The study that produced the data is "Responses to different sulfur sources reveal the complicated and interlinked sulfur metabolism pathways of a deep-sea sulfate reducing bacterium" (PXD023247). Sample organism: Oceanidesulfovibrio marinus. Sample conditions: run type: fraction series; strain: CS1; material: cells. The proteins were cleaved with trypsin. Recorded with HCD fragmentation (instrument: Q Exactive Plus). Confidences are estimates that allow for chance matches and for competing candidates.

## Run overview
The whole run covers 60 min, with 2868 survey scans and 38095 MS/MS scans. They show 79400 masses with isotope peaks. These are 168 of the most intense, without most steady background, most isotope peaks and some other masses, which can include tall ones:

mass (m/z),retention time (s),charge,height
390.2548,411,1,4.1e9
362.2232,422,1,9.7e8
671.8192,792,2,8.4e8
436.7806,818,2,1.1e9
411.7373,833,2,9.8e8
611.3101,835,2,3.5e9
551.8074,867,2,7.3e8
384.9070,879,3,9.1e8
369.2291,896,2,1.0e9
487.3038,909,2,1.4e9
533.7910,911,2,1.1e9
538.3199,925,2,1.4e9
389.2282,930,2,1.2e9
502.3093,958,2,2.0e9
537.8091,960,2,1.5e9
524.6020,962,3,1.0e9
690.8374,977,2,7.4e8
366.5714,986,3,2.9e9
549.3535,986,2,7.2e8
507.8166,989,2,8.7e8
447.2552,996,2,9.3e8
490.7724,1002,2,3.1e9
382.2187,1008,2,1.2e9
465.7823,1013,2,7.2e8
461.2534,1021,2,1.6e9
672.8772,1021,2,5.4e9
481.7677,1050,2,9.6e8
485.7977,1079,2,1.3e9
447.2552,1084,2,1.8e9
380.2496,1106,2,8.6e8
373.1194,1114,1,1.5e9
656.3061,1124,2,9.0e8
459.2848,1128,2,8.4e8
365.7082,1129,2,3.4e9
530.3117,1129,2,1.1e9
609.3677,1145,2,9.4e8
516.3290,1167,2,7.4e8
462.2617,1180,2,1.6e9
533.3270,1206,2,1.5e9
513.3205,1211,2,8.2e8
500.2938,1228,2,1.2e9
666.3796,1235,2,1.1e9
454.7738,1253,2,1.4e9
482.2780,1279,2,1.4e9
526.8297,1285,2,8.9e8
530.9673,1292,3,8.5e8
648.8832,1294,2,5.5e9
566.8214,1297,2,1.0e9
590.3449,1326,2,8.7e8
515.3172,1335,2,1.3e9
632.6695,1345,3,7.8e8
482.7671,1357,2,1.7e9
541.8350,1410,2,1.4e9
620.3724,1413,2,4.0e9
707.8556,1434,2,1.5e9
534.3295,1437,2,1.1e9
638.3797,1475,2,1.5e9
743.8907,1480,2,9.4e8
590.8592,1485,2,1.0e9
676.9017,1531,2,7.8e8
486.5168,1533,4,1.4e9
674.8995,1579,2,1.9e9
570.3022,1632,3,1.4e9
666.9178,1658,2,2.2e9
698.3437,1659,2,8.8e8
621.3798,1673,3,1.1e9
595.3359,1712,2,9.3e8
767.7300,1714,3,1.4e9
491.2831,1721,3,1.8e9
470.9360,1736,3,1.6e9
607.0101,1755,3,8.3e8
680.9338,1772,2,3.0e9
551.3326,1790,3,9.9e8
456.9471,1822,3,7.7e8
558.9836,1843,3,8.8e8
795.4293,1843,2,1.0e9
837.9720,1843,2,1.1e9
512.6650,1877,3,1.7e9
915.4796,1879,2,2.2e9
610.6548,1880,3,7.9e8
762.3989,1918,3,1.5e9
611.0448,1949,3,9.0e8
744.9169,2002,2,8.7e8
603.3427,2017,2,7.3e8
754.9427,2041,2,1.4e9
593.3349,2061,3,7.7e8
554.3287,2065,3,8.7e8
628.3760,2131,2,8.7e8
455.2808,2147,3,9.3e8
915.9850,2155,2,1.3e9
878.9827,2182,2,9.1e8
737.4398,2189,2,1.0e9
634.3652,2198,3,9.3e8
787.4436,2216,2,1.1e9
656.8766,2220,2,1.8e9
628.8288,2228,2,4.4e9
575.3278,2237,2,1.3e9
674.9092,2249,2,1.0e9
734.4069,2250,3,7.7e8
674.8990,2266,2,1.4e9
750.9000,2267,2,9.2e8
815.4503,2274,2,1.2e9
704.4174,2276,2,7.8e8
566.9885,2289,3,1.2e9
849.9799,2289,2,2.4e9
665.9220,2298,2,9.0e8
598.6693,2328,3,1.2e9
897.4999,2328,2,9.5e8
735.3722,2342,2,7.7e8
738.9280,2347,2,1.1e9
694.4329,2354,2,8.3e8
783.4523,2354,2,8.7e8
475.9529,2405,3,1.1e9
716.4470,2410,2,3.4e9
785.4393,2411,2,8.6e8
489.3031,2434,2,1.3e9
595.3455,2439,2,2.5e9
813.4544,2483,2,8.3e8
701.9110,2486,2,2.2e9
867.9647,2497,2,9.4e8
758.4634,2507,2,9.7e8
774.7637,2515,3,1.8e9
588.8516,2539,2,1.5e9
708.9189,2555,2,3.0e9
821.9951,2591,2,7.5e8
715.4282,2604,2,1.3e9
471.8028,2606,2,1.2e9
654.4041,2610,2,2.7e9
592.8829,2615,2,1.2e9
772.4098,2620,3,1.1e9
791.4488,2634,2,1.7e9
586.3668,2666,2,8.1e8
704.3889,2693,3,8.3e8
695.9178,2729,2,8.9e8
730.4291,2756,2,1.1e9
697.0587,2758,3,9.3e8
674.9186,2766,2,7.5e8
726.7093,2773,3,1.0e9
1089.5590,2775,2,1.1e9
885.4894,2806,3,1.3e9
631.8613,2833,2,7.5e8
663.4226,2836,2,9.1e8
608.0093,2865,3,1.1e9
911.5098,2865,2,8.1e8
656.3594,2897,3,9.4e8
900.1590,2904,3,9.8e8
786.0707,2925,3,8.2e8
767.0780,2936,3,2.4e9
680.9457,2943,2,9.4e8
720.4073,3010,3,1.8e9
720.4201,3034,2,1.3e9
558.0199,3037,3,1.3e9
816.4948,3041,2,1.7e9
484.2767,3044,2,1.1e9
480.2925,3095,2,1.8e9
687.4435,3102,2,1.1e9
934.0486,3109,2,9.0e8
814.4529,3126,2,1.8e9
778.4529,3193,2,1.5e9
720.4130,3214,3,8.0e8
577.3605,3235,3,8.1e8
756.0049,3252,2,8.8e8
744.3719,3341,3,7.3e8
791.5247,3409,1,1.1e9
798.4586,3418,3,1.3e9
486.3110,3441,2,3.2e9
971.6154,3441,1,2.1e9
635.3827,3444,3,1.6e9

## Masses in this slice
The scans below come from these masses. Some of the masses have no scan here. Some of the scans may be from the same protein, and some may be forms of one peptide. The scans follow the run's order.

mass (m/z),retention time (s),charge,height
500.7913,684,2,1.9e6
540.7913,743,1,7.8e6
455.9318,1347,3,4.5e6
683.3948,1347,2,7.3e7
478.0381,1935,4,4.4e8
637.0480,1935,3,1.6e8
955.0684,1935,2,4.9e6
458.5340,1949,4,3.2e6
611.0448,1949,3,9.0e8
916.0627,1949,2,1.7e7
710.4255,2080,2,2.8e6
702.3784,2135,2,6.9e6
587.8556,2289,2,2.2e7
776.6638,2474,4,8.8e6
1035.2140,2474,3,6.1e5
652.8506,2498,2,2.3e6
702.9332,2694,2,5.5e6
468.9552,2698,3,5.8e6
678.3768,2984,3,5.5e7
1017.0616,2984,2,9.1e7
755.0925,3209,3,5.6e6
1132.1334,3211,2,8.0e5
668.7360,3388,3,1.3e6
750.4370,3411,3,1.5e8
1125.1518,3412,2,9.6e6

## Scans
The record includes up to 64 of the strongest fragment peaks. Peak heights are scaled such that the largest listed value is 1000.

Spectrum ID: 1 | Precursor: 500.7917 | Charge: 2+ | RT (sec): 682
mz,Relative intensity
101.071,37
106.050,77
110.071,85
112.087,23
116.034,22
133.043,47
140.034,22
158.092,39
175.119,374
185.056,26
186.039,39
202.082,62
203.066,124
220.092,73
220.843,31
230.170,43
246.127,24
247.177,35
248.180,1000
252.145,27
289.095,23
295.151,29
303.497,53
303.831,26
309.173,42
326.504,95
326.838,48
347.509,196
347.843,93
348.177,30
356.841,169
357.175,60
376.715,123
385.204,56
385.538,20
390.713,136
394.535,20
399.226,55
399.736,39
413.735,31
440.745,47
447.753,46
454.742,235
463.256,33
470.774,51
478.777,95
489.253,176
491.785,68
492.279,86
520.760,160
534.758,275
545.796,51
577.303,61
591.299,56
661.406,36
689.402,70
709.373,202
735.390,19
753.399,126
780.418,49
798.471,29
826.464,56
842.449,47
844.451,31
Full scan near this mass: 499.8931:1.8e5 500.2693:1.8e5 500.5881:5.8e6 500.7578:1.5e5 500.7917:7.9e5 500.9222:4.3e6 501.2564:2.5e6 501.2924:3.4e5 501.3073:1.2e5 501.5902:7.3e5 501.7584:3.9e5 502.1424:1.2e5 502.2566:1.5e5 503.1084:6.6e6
Matched peaks: no ion series assigned
Peptide: unidentified

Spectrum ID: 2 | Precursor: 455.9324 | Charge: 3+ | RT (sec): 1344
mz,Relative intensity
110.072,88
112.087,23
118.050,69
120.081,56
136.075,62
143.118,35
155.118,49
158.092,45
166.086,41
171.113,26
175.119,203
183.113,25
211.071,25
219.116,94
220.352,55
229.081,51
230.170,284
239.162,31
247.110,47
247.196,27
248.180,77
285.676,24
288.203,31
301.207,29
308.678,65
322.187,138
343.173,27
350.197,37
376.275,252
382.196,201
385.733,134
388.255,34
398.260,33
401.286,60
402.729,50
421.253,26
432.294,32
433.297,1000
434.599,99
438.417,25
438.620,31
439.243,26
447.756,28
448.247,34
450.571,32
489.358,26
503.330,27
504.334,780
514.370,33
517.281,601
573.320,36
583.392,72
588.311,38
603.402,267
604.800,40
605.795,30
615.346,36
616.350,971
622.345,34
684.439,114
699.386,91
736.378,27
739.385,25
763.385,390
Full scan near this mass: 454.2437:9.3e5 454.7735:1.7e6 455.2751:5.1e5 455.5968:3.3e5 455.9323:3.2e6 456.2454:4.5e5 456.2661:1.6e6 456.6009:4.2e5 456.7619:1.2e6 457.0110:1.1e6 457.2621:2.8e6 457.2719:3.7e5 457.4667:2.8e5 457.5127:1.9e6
Matched peaks: 376.275 (y1), 433.297 (y2), 504.334 (y3), 603.402 (y4), 301.207 (b1), 517.281 (b3), 616.350 (b4), 763.385 (b5), 699.386 (b5-CH4SO), 434.599 (parent-CH4SO+++), 143.118 (internal VA-CO), 171.113 (internal VA), 219.116 (internal VM(+15.99)-CO), 247.110 (internal VM(+15.99)), 230.170 (whole tag)
Peptide: (+229.16)-ATDVM(+15.99)VAGK(+229.16)
Confidence: secure
Protein: Adenosylhomocysteinase (ahcY, A0A6P1ZNC1)

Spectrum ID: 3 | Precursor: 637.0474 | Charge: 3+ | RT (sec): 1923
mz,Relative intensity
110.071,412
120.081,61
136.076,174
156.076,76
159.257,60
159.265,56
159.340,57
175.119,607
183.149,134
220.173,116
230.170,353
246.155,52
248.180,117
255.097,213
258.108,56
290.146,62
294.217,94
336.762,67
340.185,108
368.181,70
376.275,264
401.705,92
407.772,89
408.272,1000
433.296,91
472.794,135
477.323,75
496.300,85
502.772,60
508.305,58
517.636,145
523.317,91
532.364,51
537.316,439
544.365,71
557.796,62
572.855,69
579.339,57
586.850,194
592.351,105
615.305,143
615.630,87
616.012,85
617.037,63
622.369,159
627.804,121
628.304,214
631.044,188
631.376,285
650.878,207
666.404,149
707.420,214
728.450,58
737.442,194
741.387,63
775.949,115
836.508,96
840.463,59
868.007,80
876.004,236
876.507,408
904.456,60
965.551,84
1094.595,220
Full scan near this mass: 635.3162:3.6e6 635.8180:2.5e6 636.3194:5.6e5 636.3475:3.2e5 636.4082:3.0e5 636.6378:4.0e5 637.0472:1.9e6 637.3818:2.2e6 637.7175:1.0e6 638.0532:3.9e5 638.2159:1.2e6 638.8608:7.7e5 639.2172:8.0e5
Matched peaks: 175.119 (y1), 246.155 (y2), 496.300 (y4), 666.404 (y6), 737.442 (y7), 836.508 (y8), 965.551 (y9), 1094.595 (y10), 294.217 (b1++), 408.272 (b3++), 472.794 (b4++), 537.316 (b5++), 586.850 (b6++), 622.369 (b7++), 650.878 (b8++), 707.420 (b9++), 775.949 (b10++), 868.007 (b12++), 592.351 (y5-NH3), 631.044 (parent-H2O+++), 631.376 (parent-NH3+++), 110.071 (imm H), 230.170 (whole tag)
Peptide: (+229.16)-K(+229.16)LDEEVAGLHLAR
Confidence: secure
Protein: Adenosylhomocysteinase (ahcY, A0A6P1ZNC1)

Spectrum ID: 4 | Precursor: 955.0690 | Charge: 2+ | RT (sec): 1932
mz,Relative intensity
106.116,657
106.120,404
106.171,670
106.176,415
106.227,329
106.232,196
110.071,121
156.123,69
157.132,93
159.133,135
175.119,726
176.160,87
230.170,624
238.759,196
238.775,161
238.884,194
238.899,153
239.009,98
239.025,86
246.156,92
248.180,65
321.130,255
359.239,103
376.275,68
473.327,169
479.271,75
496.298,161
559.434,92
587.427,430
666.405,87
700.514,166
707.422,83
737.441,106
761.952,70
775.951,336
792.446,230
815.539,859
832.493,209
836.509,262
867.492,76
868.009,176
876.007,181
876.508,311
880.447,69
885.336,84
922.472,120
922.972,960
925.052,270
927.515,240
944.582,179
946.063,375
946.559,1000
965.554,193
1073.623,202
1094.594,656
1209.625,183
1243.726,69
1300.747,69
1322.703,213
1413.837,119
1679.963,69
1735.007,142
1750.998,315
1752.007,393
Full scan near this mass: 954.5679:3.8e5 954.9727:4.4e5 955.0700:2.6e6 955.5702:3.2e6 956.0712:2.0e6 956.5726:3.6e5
Same neutral mass as scan 3, at another charge and at about the same time. Recurring here: that scan's y1, y2, y4, y6, y7, y8, y9 and y10.
Matched peaks: 175.119 (y1), 246.156 (y2), 359.239 (y3), 496.298 (y4), 666.405 (y6), 737.441 (y7), 836.509 (y8), 965.554 (y9), 1094.594 (y10), 1209.625 (y11), 1322.703 (y12), 587.427 (b1), 700.514 (b2), 815.539 (b3), 944.582 (b4), 1073.623 (b5), 1243.726 (b7), 1300.747 (b8), 1413.837 (b9), 707.422 (b9++), 775.951 (b10++), 832.493 (b11++), 1735.007 (b12), 868.009 (b12++), 479.271 (y4-NH3), 559.434 (a1), 946.063 (parent-H2O++), 946.559 (parent-NH3++), 110.071 (imm H), 230.170 (whole tag)
Peptide: (+229.16)-K(+229.16)LDEEVAGLHLAR
Confidence: secure
Protein: Adenosylhomocysteinase (ahcY, A0A6P1ZNC1)

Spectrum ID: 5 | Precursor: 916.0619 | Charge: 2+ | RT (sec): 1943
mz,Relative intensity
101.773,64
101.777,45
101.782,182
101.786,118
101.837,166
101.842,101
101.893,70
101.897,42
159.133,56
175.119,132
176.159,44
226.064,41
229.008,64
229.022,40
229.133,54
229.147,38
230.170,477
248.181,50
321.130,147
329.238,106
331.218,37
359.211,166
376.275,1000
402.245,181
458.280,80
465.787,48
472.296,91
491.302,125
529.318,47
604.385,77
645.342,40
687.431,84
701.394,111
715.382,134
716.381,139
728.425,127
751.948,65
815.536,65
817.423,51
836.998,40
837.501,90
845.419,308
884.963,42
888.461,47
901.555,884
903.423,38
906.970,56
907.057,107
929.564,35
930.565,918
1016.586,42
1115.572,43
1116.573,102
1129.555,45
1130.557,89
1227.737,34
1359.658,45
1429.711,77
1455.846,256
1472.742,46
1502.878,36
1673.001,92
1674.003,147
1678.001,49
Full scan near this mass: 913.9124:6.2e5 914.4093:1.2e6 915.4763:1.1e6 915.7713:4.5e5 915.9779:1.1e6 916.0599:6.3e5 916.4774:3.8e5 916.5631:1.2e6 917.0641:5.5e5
Matched peaks: 376.275 (y1), 491.302 (y2), 604.385 (y3), 901.555 (y6), 1016.586 (y7), 1502.878 (y9), 751.948 (y9++), 329.238 (b1), 458.280 (b2), 815.536 (b3), 930.565 (b4), 1227.737 (b7), 1455.846 (b9), 728.425 (b9++), 907.057 (parent-H2O++), 230.170 (whole tag)
Peptide: (+229.16)-VEK(+229.16)DPSLLDK(+229.16)
Confidence: secure
Protein: Adenosylhomocysteinase (ahcY, A0A6P1ZNC1)
Probably co-isolated: (+229.16)-ELGGEPTTDLADQVR (2+), giving 175.119 (y1), 402.245 (y3), 472.296 (b2), 529.318 (b3), 701.394 (y6), 715.382 (b5), 1115.572 (y10), 1129.555 (b9)

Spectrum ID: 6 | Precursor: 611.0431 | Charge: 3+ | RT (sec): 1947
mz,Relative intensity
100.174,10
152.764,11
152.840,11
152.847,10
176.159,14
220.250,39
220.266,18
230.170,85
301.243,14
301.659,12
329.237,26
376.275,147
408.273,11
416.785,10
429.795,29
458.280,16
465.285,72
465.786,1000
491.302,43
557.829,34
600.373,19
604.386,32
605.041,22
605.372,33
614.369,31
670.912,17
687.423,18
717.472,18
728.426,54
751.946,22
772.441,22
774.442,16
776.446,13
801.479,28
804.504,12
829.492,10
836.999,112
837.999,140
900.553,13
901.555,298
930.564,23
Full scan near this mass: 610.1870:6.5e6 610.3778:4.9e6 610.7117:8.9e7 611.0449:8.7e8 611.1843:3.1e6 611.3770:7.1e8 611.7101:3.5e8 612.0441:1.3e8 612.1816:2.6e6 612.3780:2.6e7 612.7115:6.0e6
The same neutral mass as scan 5, at another charge and at about the same time. Recurring here: that scan's b2, b4, b9++, y1, y2, y3, y6 and y9++.
Matched peaks: 376.275 (y1), 491.302 (y2), 604.386 (y3), 717.472 (y4), 804.504 (y5), 901.555 (y6), 687.423 (y8++), 751.946 (y9++), 329.237 (b1), 458.280 (b2), 408.273 (b3++), 930.564 (b4), 465.786 (b4++), 557.829 (b6++), 614.369 (b7++), 670.912 (b8++), 728.426 (b9++), 301.243 (a1), 605.041 (parent-H2O+++), 605.372 (parent-NH3+++), 230.170 (whole tag)
Peptide: (+229.16)-VEK(+229.16)DPSLLDK(+229.16)
Confidence: secure
Protein: Adenosylhomocysteinase (ahcY, A0A6P1ZNC1)

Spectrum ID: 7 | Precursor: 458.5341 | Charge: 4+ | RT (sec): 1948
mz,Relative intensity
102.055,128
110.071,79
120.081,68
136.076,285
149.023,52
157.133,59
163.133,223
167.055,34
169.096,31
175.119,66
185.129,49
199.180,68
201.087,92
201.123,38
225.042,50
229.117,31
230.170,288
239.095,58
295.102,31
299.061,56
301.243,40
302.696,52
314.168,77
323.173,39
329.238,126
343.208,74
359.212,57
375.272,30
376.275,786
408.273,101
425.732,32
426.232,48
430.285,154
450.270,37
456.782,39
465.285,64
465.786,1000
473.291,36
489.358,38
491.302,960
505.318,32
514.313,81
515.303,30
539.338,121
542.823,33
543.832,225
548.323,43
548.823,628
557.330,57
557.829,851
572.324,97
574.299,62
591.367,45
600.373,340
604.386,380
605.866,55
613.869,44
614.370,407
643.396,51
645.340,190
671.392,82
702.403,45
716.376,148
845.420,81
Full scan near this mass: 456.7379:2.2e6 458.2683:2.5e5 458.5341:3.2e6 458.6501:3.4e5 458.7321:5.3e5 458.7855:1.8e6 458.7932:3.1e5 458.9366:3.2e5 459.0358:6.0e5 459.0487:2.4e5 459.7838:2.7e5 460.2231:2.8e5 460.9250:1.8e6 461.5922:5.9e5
Same neutral mass as scan 6, in a different charge state and at about the same time. The peaks in common include scan 6's b1, b3++, b4++, b6++, b7++, y1, y2 and y3.
Matched peaks: 376.275 (y1), 491.302 (y2), 604.386 (y3), 302.696 (y3++), 329.238 (b1), 408.273 (b3++), 465.786 (b4++), 514.313 (b5++), 557.829 (b6++), 614.370 (b7++), 473.291 (y2-H2O), 456.782 (b4-H2O++), 548.823 (b6-H2O++), 301.243 (a1), 430.285 (a2), 201.123 (internal SL), 229.117 (internal LD), 102.055 (imm E), 230.170 (whole tag)
Peptide: (+229.16)-VEK(+229.16)DPSLLDK(+229.16)
Confidence: secure
Protein: Adenosylhomocysteinase (ahcY, A0A6P1ZNC1)

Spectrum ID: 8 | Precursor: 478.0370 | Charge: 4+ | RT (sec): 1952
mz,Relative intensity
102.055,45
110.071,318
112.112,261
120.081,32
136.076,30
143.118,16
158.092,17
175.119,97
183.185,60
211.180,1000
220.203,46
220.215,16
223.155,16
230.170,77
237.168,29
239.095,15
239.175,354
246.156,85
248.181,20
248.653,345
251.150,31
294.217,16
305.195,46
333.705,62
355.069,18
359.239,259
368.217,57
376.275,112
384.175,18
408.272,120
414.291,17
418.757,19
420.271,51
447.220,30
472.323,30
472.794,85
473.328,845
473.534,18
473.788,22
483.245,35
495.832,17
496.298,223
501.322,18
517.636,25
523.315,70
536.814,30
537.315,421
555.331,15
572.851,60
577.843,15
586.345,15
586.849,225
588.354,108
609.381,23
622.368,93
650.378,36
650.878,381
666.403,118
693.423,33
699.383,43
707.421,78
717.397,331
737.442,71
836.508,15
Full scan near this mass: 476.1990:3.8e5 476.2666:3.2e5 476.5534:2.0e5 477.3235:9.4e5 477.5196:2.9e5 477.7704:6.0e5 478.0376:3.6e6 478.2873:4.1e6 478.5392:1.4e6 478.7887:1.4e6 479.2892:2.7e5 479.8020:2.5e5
The same neutral mass as scan 3, at another charge and at about the same time. The peaks in common include that scan's b8++, b9++, y1, y2, y4, y6, y7 and y8.
Matched peaks: 175.119 (y1), 246.156 (y2), 359.239 (y3), 496.298 (y4), 248.653 (y4++), 609.381 (y5), 305.195 (y5++), 666.403 (y6), 333.705 (y6++), 737.442 (y7), 836.508 (y8), 418.757 (y8++), 294.217 (b1++), 408.272 (b3++), 472.794 (b4++), 537.315 (b5++), 586.849 (b6++), 622.368 (b7++), 650.878 (b8++), 707.421 (b9++), 517.636 (b10+++), 555.331 (b11+++), 158.092 (y1-NH3), 577.843 (b6-H2O++), 473.534 (parent-H2O++++), 223.155 (internal LH-CO), 251.150 (internal LH), 102.055 (imm E), 110.071 (imm H), 230.170 (whole tag), 473.788 (parent-H2O++++ isotope)
Peptide: (+229.16)-K(+229.16)LDEEVAGLHLAR
Confidence: secure
Protein: Adenosylhomocysteinase (ahcY, A0A6P1ZNC1)

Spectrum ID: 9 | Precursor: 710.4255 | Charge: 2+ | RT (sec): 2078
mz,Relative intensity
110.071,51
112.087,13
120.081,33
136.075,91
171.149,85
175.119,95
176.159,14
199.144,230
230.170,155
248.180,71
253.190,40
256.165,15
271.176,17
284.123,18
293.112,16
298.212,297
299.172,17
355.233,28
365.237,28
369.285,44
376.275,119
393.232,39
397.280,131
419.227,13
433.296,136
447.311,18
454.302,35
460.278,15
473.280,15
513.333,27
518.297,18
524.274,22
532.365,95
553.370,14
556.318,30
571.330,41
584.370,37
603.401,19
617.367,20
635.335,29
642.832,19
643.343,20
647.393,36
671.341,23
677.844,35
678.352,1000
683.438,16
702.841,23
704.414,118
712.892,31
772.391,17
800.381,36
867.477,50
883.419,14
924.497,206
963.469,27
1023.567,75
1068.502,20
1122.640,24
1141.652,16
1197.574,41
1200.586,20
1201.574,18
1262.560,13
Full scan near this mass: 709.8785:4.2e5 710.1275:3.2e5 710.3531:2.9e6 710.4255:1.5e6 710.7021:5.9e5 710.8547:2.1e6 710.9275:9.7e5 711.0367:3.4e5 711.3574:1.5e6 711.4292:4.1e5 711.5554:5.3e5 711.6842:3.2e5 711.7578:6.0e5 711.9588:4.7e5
Matched peaks: 376.275 (y1), 433.296 (y2), 532.365 (y3), 647.393 (y4), 704.414 (y5), 867.477 (y6), 924.497 (y7), 1023.567 (y8), 1122.640 (y9), 199.144 (b2), 298.212 (b3), 397.280 (b4), 553.370 (b6), 171.149 (a2), 369.285 (a4), 256.165 (internal VVG), 355.233 (internal VVVG), 419.227 (internal VVGY), 136.075 (imm Y), 230.170 (whole tag)
Peptide: VVVVVGYGDVGK(+229.16)
Confidence: secure
Protein: Adenosylhomocysteinase (ahcY, A0A6P1ZNC1)

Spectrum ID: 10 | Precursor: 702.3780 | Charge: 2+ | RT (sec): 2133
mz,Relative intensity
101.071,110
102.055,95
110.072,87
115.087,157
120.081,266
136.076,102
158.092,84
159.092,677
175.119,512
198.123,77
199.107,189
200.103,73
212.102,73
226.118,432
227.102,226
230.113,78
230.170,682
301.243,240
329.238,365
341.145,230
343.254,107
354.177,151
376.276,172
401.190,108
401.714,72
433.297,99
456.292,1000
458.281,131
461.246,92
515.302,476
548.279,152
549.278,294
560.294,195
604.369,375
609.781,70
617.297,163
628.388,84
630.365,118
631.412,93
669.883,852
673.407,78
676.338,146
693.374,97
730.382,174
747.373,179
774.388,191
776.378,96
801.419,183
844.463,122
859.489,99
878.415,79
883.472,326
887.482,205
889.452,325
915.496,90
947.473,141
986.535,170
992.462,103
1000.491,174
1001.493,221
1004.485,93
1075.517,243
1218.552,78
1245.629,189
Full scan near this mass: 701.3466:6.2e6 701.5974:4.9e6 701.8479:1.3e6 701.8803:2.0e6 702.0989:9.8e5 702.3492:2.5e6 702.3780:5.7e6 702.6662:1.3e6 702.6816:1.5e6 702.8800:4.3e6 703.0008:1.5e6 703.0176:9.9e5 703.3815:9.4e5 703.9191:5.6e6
Matched peaks: 175.119 (y1), 560.294 (y5), 889.452 (y8), 1004.485 (y9), 1075.517 (y10), 329.238 (b1), 515.302 (b3), 628.388 (b4), 844.463 (b6), 915.496 (b7), 986.535 (b8), 158.092 (y1-NH3), 401.190 (y3-NH3), 301.243 (a1), 693.374 (parent-H2O++), 159.092 (imm W), 230.170 (whole tag)
Peptide: (+229.16)-VADISQ(+0.98)AAWGR
Confidence: secure
Protein: Adenosylhomocysteinase (ahcY, A0A6P1ZNC1)

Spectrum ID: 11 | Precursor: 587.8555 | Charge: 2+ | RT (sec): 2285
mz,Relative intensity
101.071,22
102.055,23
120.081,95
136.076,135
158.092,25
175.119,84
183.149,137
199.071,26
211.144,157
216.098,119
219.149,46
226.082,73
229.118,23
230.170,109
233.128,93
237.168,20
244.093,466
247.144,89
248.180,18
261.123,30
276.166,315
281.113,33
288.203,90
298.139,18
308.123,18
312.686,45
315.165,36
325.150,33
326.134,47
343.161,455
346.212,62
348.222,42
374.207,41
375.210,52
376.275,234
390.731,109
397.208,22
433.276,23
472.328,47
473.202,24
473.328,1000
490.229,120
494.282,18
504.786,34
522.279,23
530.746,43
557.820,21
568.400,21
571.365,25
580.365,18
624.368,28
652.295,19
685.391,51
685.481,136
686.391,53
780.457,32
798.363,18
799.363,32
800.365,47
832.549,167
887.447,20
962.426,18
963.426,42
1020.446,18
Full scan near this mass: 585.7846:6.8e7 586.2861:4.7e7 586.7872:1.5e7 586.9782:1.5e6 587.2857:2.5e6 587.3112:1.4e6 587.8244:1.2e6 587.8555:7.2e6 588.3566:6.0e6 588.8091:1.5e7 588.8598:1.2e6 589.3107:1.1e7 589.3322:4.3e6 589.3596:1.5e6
Matched peaks: 376.275 (y1), 473.328 (y2), 685.481 (y4), 832.549 (y5), 244.093 (b2), 343.161 (b3), 490.229 (b4), 568.400 (y3-H2O), 226.082 (b2-H2O), 325.150 (b3-H2O), 326.134 (b3-NH3), 473.202 (b4-NH3), 216.098 (a2), 315.165 (a3), 183.149 (internal LP-CO), 211.144 (internal LP), 219.149 (internal VF-CO), 229.118 (internal EV), 247.144 (internal VF), 346.212 (internal VFV), 102.055 (imm E), 120.081 (imm F), 230.170 (whole tag)
Peptide: NEVFVLPK(+229.16)
Confidence: secure
Protein: Adenosylhomocysteinase (ahcY, A0A6P1ZNC1)

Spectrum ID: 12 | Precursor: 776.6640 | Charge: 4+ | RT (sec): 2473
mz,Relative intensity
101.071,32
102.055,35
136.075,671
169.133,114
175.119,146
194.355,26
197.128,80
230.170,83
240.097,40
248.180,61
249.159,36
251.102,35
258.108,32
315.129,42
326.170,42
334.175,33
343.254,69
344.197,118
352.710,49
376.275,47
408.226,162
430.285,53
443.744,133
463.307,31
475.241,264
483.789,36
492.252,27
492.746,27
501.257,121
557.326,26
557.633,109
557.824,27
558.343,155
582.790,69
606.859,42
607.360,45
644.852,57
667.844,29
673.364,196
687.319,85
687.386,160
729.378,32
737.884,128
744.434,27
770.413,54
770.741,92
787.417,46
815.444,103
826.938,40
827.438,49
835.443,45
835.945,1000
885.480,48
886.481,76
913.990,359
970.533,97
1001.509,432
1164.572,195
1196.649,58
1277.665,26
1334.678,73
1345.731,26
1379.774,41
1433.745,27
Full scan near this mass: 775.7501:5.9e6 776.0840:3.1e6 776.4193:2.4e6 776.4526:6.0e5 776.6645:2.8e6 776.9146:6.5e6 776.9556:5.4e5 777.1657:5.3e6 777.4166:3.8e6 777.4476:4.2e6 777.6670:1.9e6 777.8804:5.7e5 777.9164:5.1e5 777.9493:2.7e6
Matched peaks: 175.119 (y1), 475.241 (y3), 687.319 (y5), 644.852 (y8++), 1345.731 (y9), 673.364 (y9++), 737.884 (y10++), 787.417 (y11++), 835.945 (y12++), 557.633 (y12+++), 885.480 (y13++), 913.990 (y14++), 970.533 (y15++), 343.254 (b1), 430.285 (b2), 558.343 (b3), 687.386 (b4), 815.444 (b5), 886.481 (b6), 1001.509 (b7), 1164.572 (b8), 1277.665 (b9), 1334.678 (b10), 1433.745 (b11), 729.378 (y10-NH3++), 826.938 (y12-H2O++), 827.438 (y12-NH3++), 169.133 (internal VP-CO), 197.128 (internal VP), 240.097 (internal QE-H2O), 258.108 (internal QE), 315.129 (internal QAD), 326.170 (internal PVE), 334.175 (internal YIG), 101.071 (imm Q), 102.055 (imm E), 136.075 (imm Y), 230.170 (whole tag)
Peptide: (+229.16)-LSQEQADYIGVPVEGPFK(+229.16)PDHYR
Confidence: secure
Protein: Adenosylhomocysteinase (ahcY, A0A6P1ZNC1)

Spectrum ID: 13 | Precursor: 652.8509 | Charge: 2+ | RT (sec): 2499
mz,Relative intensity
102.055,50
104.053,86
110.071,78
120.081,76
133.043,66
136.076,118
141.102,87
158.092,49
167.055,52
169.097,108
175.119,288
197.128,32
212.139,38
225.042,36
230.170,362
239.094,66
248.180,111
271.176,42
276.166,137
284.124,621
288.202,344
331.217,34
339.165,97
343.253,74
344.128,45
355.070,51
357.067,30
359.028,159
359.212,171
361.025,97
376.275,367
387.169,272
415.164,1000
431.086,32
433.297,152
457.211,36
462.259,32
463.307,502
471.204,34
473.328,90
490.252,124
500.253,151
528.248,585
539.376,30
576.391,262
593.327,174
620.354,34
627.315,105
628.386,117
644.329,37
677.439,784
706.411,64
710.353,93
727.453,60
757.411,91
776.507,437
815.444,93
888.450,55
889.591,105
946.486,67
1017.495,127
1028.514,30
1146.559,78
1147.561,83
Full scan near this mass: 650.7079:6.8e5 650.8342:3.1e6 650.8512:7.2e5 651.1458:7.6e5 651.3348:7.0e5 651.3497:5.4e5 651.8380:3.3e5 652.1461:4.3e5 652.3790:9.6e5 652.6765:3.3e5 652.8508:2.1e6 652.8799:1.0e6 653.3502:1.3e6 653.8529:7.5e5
Matched peaks: 175.119 (y1), 288.202 (y2), 815.444 (y7), 946.486 (y8), 359.212 (b1), 490.252 (b2), 644.329 (b4), 757.411 (b5), 888.450 (b6), 1017.495 (b7), 158.092 (y1-NH3), 271.176 (y2-NH3), 331.217 (a1), 462.259 (a2), 102.055 (imm E), 104.053 (imm M), 230.170 (whole tag)
Peptide: (+229.16)-EMPGLMELR
Confidence: secure
Protein: Adenosylhomocysteinase (ahcY, A0A6P1ZNC1)

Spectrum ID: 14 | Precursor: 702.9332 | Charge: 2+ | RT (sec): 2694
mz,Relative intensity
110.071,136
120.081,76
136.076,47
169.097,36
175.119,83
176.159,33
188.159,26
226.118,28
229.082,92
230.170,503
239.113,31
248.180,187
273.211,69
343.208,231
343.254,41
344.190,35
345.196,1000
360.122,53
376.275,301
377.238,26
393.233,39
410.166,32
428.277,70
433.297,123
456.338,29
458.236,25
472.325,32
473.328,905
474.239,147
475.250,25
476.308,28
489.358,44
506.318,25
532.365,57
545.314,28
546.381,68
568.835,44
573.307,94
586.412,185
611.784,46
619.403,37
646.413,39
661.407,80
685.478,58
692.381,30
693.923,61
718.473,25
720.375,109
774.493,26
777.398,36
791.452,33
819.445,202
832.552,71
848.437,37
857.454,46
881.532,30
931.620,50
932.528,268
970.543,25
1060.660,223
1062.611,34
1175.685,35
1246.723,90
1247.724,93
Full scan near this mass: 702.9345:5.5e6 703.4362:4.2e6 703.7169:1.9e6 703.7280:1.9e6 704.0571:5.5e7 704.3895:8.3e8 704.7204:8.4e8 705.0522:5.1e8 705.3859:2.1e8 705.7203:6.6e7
Against scan 11, this peptide measures about 230.16 Da heavier. Recurring here: that scan's y1, y2, y4 and y5. Moved by the same mass: that scan's b2 to 474.239, b3 to 573.307, b4 to 720.375.
Matched peaks: 376.275 (y1), 473.328 (y2), 586.412 (y3), 685.478 (y4), 832.552 (y5), 931.620 (y6), 1060.660 (y7), 345.196 (b1), 474.239 (b2), 573.307 (b3), 720.375 (b4), 819.445 (b5), 932.528 (b6), 545.314 (a3), 692.381 (a4), 791.452 (a5), 693.923 (parent-H2O++), 120.081 (imm F), 230.170 (whole tag)
Peptide: (+229.16)-N(+0.98)EVFVLPK(+229.16)
Confidence: secure
Protein: Adenosylhomocysteinase (ahcY, A0A6P1ZNC1)

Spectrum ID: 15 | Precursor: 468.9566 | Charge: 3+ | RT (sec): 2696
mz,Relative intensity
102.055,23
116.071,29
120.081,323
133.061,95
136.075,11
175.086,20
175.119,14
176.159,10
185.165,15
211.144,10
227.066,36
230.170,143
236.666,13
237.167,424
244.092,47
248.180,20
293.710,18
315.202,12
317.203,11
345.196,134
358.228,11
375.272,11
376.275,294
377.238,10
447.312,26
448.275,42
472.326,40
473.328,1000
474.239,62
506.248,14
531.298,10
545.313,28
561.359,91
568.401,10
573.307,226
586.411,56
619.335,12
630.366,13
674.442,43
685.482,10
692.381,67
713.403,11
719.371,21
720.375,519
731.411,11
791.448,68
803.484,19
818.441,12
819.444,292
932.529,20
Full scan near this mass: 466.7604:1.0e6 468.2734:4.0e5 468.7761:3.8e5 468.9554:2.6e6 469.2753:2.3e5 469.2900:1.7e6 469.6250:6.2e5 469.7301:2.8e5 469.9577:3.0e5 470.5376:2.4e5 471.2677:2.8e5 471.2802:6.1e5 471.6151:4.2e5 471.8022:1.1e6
The same neutral mass as scan 14, at another charge and at about the same time. Recurring here: scan 14's b3, b4, b5, b6, y1, y2, y3 and y4.
Matched peaks: 376.275 (y1), 473.328 (y2), 237.167 (y2++), 586.411 (y3), 293.710 (y3++), 685.482 (y4), 345.196 (b1), 474.239 (b2), 573.307 (b3), 720.375 (b4), 819.444 (b5), 932.529 (b6), 568.401 (y3-H2O), 317.203 (a1), 545.313 (a3), 692.381 (a4), 791.448 (a5), 211.144 (internal LP), 102.055 (imm E), 120.081 (imm F), 230.170 (whole tag)
Peptide: (+229.16)-N(+0.98)EVFVLPK(+229.16)
Confidence: secure
Protein: Adenosylhomocysteinase (ahcY, A0A6P1ZNC1)

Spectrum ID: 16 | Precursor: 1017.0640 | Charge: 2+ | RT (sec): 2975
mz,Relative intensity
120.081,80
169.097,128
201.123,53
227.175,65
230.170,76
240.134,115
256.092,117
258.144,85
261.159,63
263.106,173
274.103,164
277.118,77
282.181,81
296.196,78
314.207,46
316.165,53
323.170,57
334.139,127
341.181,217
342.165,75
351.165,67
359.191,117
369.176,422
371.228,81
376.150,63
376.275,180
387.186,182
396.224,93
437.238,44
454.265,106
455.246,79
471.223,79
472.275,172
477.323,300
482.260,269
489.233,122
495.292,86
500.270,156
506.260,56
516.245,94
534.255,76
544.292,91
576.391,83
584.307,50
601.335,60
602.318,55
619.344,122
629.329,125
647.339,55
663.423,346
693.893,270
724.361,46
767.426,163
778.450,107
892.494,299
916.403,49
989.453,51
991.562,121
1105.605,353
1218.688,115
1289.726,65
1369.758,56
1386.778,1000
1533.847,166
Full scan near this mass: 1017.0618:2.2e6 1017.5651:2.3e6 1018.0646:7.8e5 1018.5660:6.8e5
Matched peaks: 376.275 (y1), 477.323 (y2), 576.391 (y3), 663.423 (y4), 778.450 (y5), 892.494 (y6), 991.562 (y7), 1105.605 (y8), 1218.688 (y9), 1289.726 (y10), 1386.778 (y11), 693.893 (y11++), 1533.847 (y12), 767.426 (y12++), 274.103 (b3), 387.186 (b4), 500.270 (b5), 647.339 (b6), 601.335 (y9-NH3++), 1369.758 (y11-NH3), 256.092 (b3-H2O), 369.176 (b4-H2O), 482.260 (b5-H2O), 629.329 (b6-H2O), 359.191 (a4), 472.275 (a5), 619.344 (a6), 169.097 (internal PA), 201.123 (internal SL), 227.175 (internal LL), 240.134 (internal GSL-H2O), 258.144 (internal GSL), 261.159 (internal LF), 282.181 (internal PAI), 296.196 (internal SLL-H2O), 314.207 (internal SLL), 316.165 (internal FPA), 371.228 (internal GSLL), 396.224 (internal PAIN), 495.292 (internal PAINV), 120.081 (imm F), 230.170 (whole tag)
Peptide: EGSLLFPAINVNDSVTK(+229.16)
Confidence: secure
Protein: Adenosylhomocysteinase (ahcY, A0A6P1ZNC1)

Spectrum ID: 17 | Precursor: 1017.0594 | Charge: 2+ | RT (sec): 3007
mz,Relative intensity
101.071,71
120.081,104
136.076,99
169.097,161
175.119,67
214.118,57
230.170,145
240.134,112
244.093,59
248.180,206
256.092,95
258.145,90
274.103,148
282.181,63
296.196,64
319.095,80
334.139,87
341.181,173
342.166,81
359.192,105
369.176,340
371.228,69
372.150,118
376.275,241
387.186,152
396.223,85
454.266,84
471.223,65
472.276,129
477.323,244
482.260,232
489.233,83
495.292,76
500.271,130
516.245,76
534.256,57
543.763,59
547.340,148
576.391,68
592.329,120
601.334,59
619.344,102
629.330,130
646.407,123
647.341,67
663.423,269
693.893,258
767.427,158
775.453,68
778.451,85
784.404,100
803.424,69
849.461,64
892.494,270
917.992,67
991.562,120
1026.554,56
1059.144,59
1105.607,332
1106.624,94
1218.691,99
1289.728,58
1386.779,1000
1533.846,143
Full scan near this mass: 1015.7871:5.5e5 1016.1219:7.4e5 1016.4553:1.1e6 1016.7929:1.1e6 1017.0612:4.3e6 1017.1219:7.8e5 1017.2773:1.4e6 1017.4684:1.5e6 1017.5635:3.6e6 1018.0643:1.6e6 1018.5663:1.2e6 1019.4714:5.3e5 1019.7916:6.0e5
The same precursor as scan 16. Recurring here: that scan's y7, y8, y9, y10, y11, y11++, y12 and y12++.
Matched peaks: 376.275 (y1), 477.323 (y2), 576.391 (y3), 663.423 (y4), 778.451 (y5), 892.494 (y6), 991.562 (y7), 1105.607 (y8), 1218.691 (y9), 1289.728 (y10), 1386.779 (y11), 693.893 (y11++), 1533.846 (y12), 767.427 (y12++), 274.103 (b3), 387.186 (b4), 500.271 (b5), 647.341 (b6), 601.334 (y9-NH3++), 256.092 (b3-H2O), 369.176 (b4-H2O), 482.260 (b5-H2O), 629.330 (b6-H2O), 359.192 (a4), 472.276 (a5), 619.344 (a6), 169.097 (internal PA), 214.118 (internal NV), 240.134 (internal GSL-H2O), 258.145 (internal GSL), 282.181 (internal PAI), 371.228 (internal GSLL), 396.223 (internal PAIN), 495.292 (internal PAINV), 120.081 (imm F), 230.170 (whole tag)
Peptide: EGSLLFPAINVNDSVTK(+229.16)
Confidence: secure
Protein: Adenosylhomocysteinase (ahcY, A0A6P1ZNC1)

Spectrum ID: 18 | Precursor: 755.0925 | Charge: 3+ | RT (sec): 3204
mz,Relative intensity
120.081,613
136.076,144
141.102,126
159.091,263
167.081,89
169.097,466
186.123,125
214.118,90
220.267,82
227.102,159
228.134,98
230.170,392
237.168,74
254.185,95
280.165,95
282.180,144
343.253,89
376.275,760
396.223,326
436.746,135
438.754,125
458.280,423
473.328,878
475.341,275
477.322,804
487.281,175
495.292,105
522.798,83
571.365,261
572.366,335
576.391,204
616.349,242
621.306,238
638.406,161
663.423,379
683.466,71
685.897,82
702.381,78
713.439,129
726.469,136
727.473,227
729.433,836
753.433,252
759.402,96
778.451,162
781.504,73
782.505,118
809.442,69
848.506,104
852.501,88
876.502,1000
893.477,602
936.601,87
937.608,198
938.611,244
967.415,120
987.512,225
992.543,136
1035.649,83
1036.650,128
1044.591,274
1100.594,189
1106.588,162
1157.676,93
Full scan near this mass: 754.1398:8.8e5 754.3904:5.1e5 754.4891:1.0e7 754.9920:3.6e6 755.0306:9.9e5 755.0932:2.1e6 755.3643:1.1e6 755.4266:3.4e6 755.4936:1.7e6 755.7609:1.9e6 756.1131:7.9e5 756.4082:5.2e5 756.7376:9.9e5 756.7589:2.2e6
Compared with scan 16, the neutral mass is about 230.14 Da heavier. Shared peaks include scan 16's y1, y2, y3, y4 and y5.
Matched peaks: 376.275 (y1), 477.322 (y2), 576.391 (y3), 663.423 (y4), 778.451 (y5), 893.477 (y6), 992.543 (y7), 1106.588 (y8), 616.349 (b4), 729.433 (b5), 876.502 (b6), 1044.591 (b8), 1157.676 (b9), 759.402 (y12-NH3++), 848.506 (a6), 141.102 (internal PA-CO), 169.097 (internal PA), 186.123 (internal NV-CO), 214.118 (internal NV), 228.134 (internal IN), 282.180 (internal PAI), 396.223 (internal PAIN), 495.292 (internal PAINV), 120.081 (imm F), 230.170 (whole tag)
Peptide: (+229.16)-EGSLLFPAINVN(+0.98)DSVTK(+229.16)
Confidence: secure
Protein: Adenosylhomocysteinase (ahcY, A0A6P1ZNC1)

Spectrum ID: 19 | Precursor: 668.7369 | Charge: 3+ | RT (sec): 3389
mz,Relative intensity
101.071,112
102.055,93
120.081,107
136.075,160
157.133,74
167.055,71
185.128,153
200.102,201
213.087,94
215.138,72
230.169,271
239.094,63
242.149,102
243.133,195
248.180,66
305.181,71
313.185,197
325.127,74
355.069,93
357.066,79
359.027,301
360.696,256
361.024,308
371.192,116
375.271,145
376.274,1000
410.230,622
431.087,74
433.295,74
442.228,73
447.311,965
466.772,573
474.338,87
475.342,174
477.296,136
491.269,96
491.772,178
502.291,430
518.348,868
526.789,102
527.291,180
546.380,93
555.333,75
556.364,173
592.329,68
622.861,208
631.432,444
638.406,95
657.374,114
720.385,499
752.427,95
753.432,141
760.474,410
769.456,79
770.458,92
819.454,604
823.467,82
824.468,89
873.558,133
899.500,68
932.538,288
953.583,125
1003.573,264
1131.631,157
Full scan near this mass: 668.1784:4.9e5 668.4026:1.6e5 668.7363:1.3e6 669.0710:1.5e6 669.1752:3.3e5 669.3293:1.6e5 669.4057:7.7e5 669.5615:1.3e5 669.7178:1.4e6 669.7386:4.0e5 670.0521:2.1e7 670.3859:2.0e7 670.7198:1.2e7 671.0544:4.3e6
Matched peaks: 376.274 (y1), 447.311 (y2), 518.348 (y3), 631.432 (y4), 760.474 (y5), 873.558 (y6), 592.329 (b3), 720.385 (b4), 819.454 (b5), 932.538 (b6), 1003.573 (b7), 1131.631 (b8), 157.133 (internal LA-CO), 185.128 (internal LA), 200.102 (internal AQ), 215.138 (internal LE-CO), 242.149 (internal QL), 243.133 (internal LE), 313.185 (internal LAQ), 371.192 (internal QLE), 442.228 (internal AQLE), 101.071 (imm Q), 102.055 (imm E), 120.081 (imm F), 230.169 (whole tag)
Peptide: (+229.16)-FTNQVLAQLELAAK(+229.16)
Confidence: secure
Protein: Adenosylhomocysteinase (ahcY, A0A6P1ZNC1)

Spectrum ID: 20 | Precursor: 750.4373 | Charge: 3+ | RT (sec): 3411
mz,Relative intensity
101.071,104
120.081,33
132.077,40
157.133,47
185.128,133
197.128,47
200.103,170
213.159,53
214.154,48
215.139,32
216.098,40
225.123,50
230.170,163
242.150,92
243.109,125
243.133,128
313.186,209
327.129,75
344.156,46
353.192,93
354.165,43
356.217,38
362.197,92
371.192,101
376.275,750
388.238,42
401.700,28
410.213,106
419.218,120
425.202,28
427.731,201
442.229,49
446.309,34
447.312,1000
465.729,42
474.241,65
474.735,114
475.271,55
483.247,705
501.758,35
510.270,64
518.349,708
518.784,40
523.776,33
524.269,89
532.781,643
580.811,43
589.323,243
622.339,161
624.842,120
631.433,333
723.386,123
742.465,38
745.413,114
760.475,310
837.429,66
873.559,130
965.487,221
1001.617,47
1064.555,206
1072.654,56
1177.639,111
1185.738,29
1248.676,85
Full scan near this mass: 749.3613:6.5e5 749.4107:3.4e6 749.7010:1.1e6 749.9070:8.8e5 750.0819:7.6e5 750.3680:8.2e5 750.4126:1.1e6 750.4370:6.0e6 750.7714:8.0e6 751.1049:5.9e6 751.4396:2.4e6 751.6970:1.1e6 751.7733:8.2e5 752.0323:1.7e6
Compared with scan 19, the neutral mass is about 245.10 Da heavier. Recurring here: that scan's y1, y2, y3, y4, y5 and y6. Shifted by that mass: scan 19's b3 to 837.429 (b6 here), b4 to 965.487 (b7 here), b5 to 1064.555 (b8 here), b6 to 1177.639 (b9 here), b7 to 1248.676 (b10 here).
Matched peaks: 376.275 (y1), 447.312 (y2), 518.349 (y3), 631.433 (y4), 760.475 (y5), 873.559 (y6), 1001.617 (y7), 1072.654 (y8), 1185.738 (y9), 388.238 (b2), 475.271 (b3), 622.339 (b4), 723.386 (b5), 837.429 (b6), 965.487 (b7), 1064.555 (b8), 1177.639 (b9), 1248.676 (b10), 742.465 (y5-H2O), 157.133 (internal LA-CO), 185.128 (internal LA), 200.103 (internal AQ), 213.159 (internal VL), 214.154 (internal QL-CO), 215.139 (internal LE-CO), 216.098 (internal TN), 225.123 (internal LE-H2O), 242.150 (internal QL), 243.109 (internal NQ), 243.133 (internal LE), 313.186 (internal LAQ), 344.156 (internal TNQ), 356.217 (internal LEL), 371.192 (internal QLE), 442.229 (internal AQLE), 101.071 (imm Q), 120.081 (imm F), 230.170 (whole tag)
Peptide: (+229.16)-SASFTNQVLAQLELAAK(+229.16)
Confidence: secure
Protein: Adenosylhomocysteinase (ahcY, A0A6P1ZNC1)

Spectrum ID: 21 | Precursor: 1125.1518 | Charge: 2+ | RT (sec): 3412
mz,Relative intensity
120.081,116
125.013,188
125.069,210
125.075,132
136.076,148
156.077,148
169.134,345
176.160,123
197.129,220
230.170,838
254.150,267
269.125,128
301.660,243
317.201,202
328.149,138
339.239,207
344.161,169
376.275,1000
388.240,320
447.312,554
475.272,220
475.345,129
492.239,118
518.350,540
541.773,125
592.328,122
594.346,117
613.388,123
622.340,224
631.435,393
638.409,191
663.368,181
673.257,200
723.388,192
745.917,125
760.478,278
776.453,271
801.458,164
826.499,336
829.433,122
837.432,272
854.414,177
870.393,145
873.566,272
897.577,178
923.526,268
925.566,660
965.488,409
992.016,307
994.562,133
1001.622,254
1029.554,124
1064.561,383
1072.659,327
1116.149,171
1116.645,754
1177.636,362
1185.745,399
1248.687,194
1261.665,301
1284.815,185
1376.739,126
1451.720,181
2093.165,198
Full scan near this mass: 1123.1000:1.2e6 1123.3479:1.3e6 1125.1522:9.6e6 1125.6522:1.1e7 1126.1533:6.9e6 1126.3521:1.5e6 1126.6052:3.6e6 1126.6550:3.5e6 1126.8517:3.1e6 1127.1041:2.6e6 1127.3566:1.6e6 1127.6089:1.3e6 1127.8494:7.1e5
The same neutral mass as scan 20, at another charge and at about the same time. Recurring here: scan 20's y2, y3, y4, y5, y6, y7, y8 and y9.
Matched peaks: 376.275 (y1), 447.312 (y2), 518.350 (y3), 631.435 (y4), 760.478 (y5), 873.566 (y6), 1001.622 (y7), 1072.659 (y8), 1185.745 (y9), 1284.815 (y10), 317.201 (b1), 388.240 (b2), 475.272 (b3), 622.340 (b4), 723.388 (b5), 837.432 (b6), 965.488 (b7), 1064.561 (b8), 1177.636 (b9), 1248.687 (b10), 1376.739 (b11), 594.346 (a4), 1116.149 (parent-H2O++), 1116.645 (parent-NH3++), 120.081 (imm F), 230.170 (whole tag)
Peptide: (+229.16)-SASFTNQVLAQLELAAK(+229.16)
Confidence: secure
Protein: Adenosylhomocysteinase (ahcY, A0A6P1ZNC1)

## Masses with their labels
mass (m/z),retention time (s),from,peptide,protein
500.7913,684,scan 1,no label,-
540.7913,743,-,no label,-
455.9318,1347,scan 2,(+229.16)-ATDVM(+15.99)VAGK(+229.16),ahcY
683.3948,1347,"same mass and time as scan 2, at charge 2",(+229.16)-ATDVM(+15.99)VAGK(+229.16),ahcY
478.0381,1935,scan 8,(+229.16)-K(+229.16)LDEEVAGLHLAR,ahcY
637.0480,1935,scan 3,(+229.16)-K(+229.16)LDEEVAGLHLAR,ahcY
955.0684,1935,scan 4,(+229.16)-K(+229.16)LDEEVAGLHLAR,ahcY
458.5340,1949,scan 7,(+229.16)-VEK(+229.16)DPSLLDK(+229.16),ahcY
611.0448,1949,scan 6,(+229.16)-VEK(+229.16)DPSLLDK(+229.16),ahcY
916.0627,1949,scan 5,(+229.16)-VEK(+229.16)DPSLLDK(+229.16),ahcY
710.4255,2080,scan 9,VVVVVGYGDVGK(+229.16),ahcY
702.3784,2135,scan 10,(+229.16)-VADISQ(+0.98)AAWGR,ahcY
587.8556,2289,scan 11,NEVFVLPK(+229.16),ahcY
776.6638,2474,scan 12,(+229.16)-LSQEQADYIGVPVEGPFK(+229.16)PDHYR,ahcY
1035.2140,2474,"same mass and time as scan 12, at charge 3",(+229.16)-LSQEQADYIGVPVEGPFK(+229.16)PDHYR,ahcY
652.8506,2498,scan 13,(+229.16)-EMPGLMELR,ahcY
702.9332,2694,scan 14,(+229.16)-N(+0.98)EVFVLPK(+229.16),ahcY
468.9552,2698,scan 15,(+229.16)-N(+0.98)EVFVLPK(+229.16),ahcY
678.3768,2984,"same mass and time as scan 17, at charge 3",EGSLLFPAINVNDSVTK(+229.16),ahcY
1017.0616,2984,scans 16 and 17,EGSLLFPAINVNDSVTK(+229.16),ahcY
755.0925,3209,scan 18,(+229.16)-EGSLLFPAINVN(+0.98)DSVTK(+229.16),ahcY
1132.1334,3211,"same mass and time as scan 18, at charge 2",(+229.16)-EGSLLFPAINVN(+0.98)DSVTK(+229.16),ahcY
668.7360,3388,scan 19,(+229.16)-FTNQVLAQLELAAK(+229.16),ahcY
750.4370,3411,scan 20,(+229.16)-SASFTNQVLAQLELAAK(+229.16),ahcY
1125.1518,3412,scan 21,(+229.16)-SASFTNQVLAQLELAAK(+229.16),ahcY

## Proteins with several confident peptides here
- Scans 2, 3, 4, 5, 6, 7, 8, 9, 10, 11, 12, 13, 14, 15, 16, 17, 18, 19, 20 and 21: 11 peptides of Adenosylhomocysteinase (ahcY, A0A6P1ZNC1). These scans cover residues 17-27, 36-44, 155-164, 216-232, 252-272, 406-422, 426-446 and 454-476 of its 477 residues.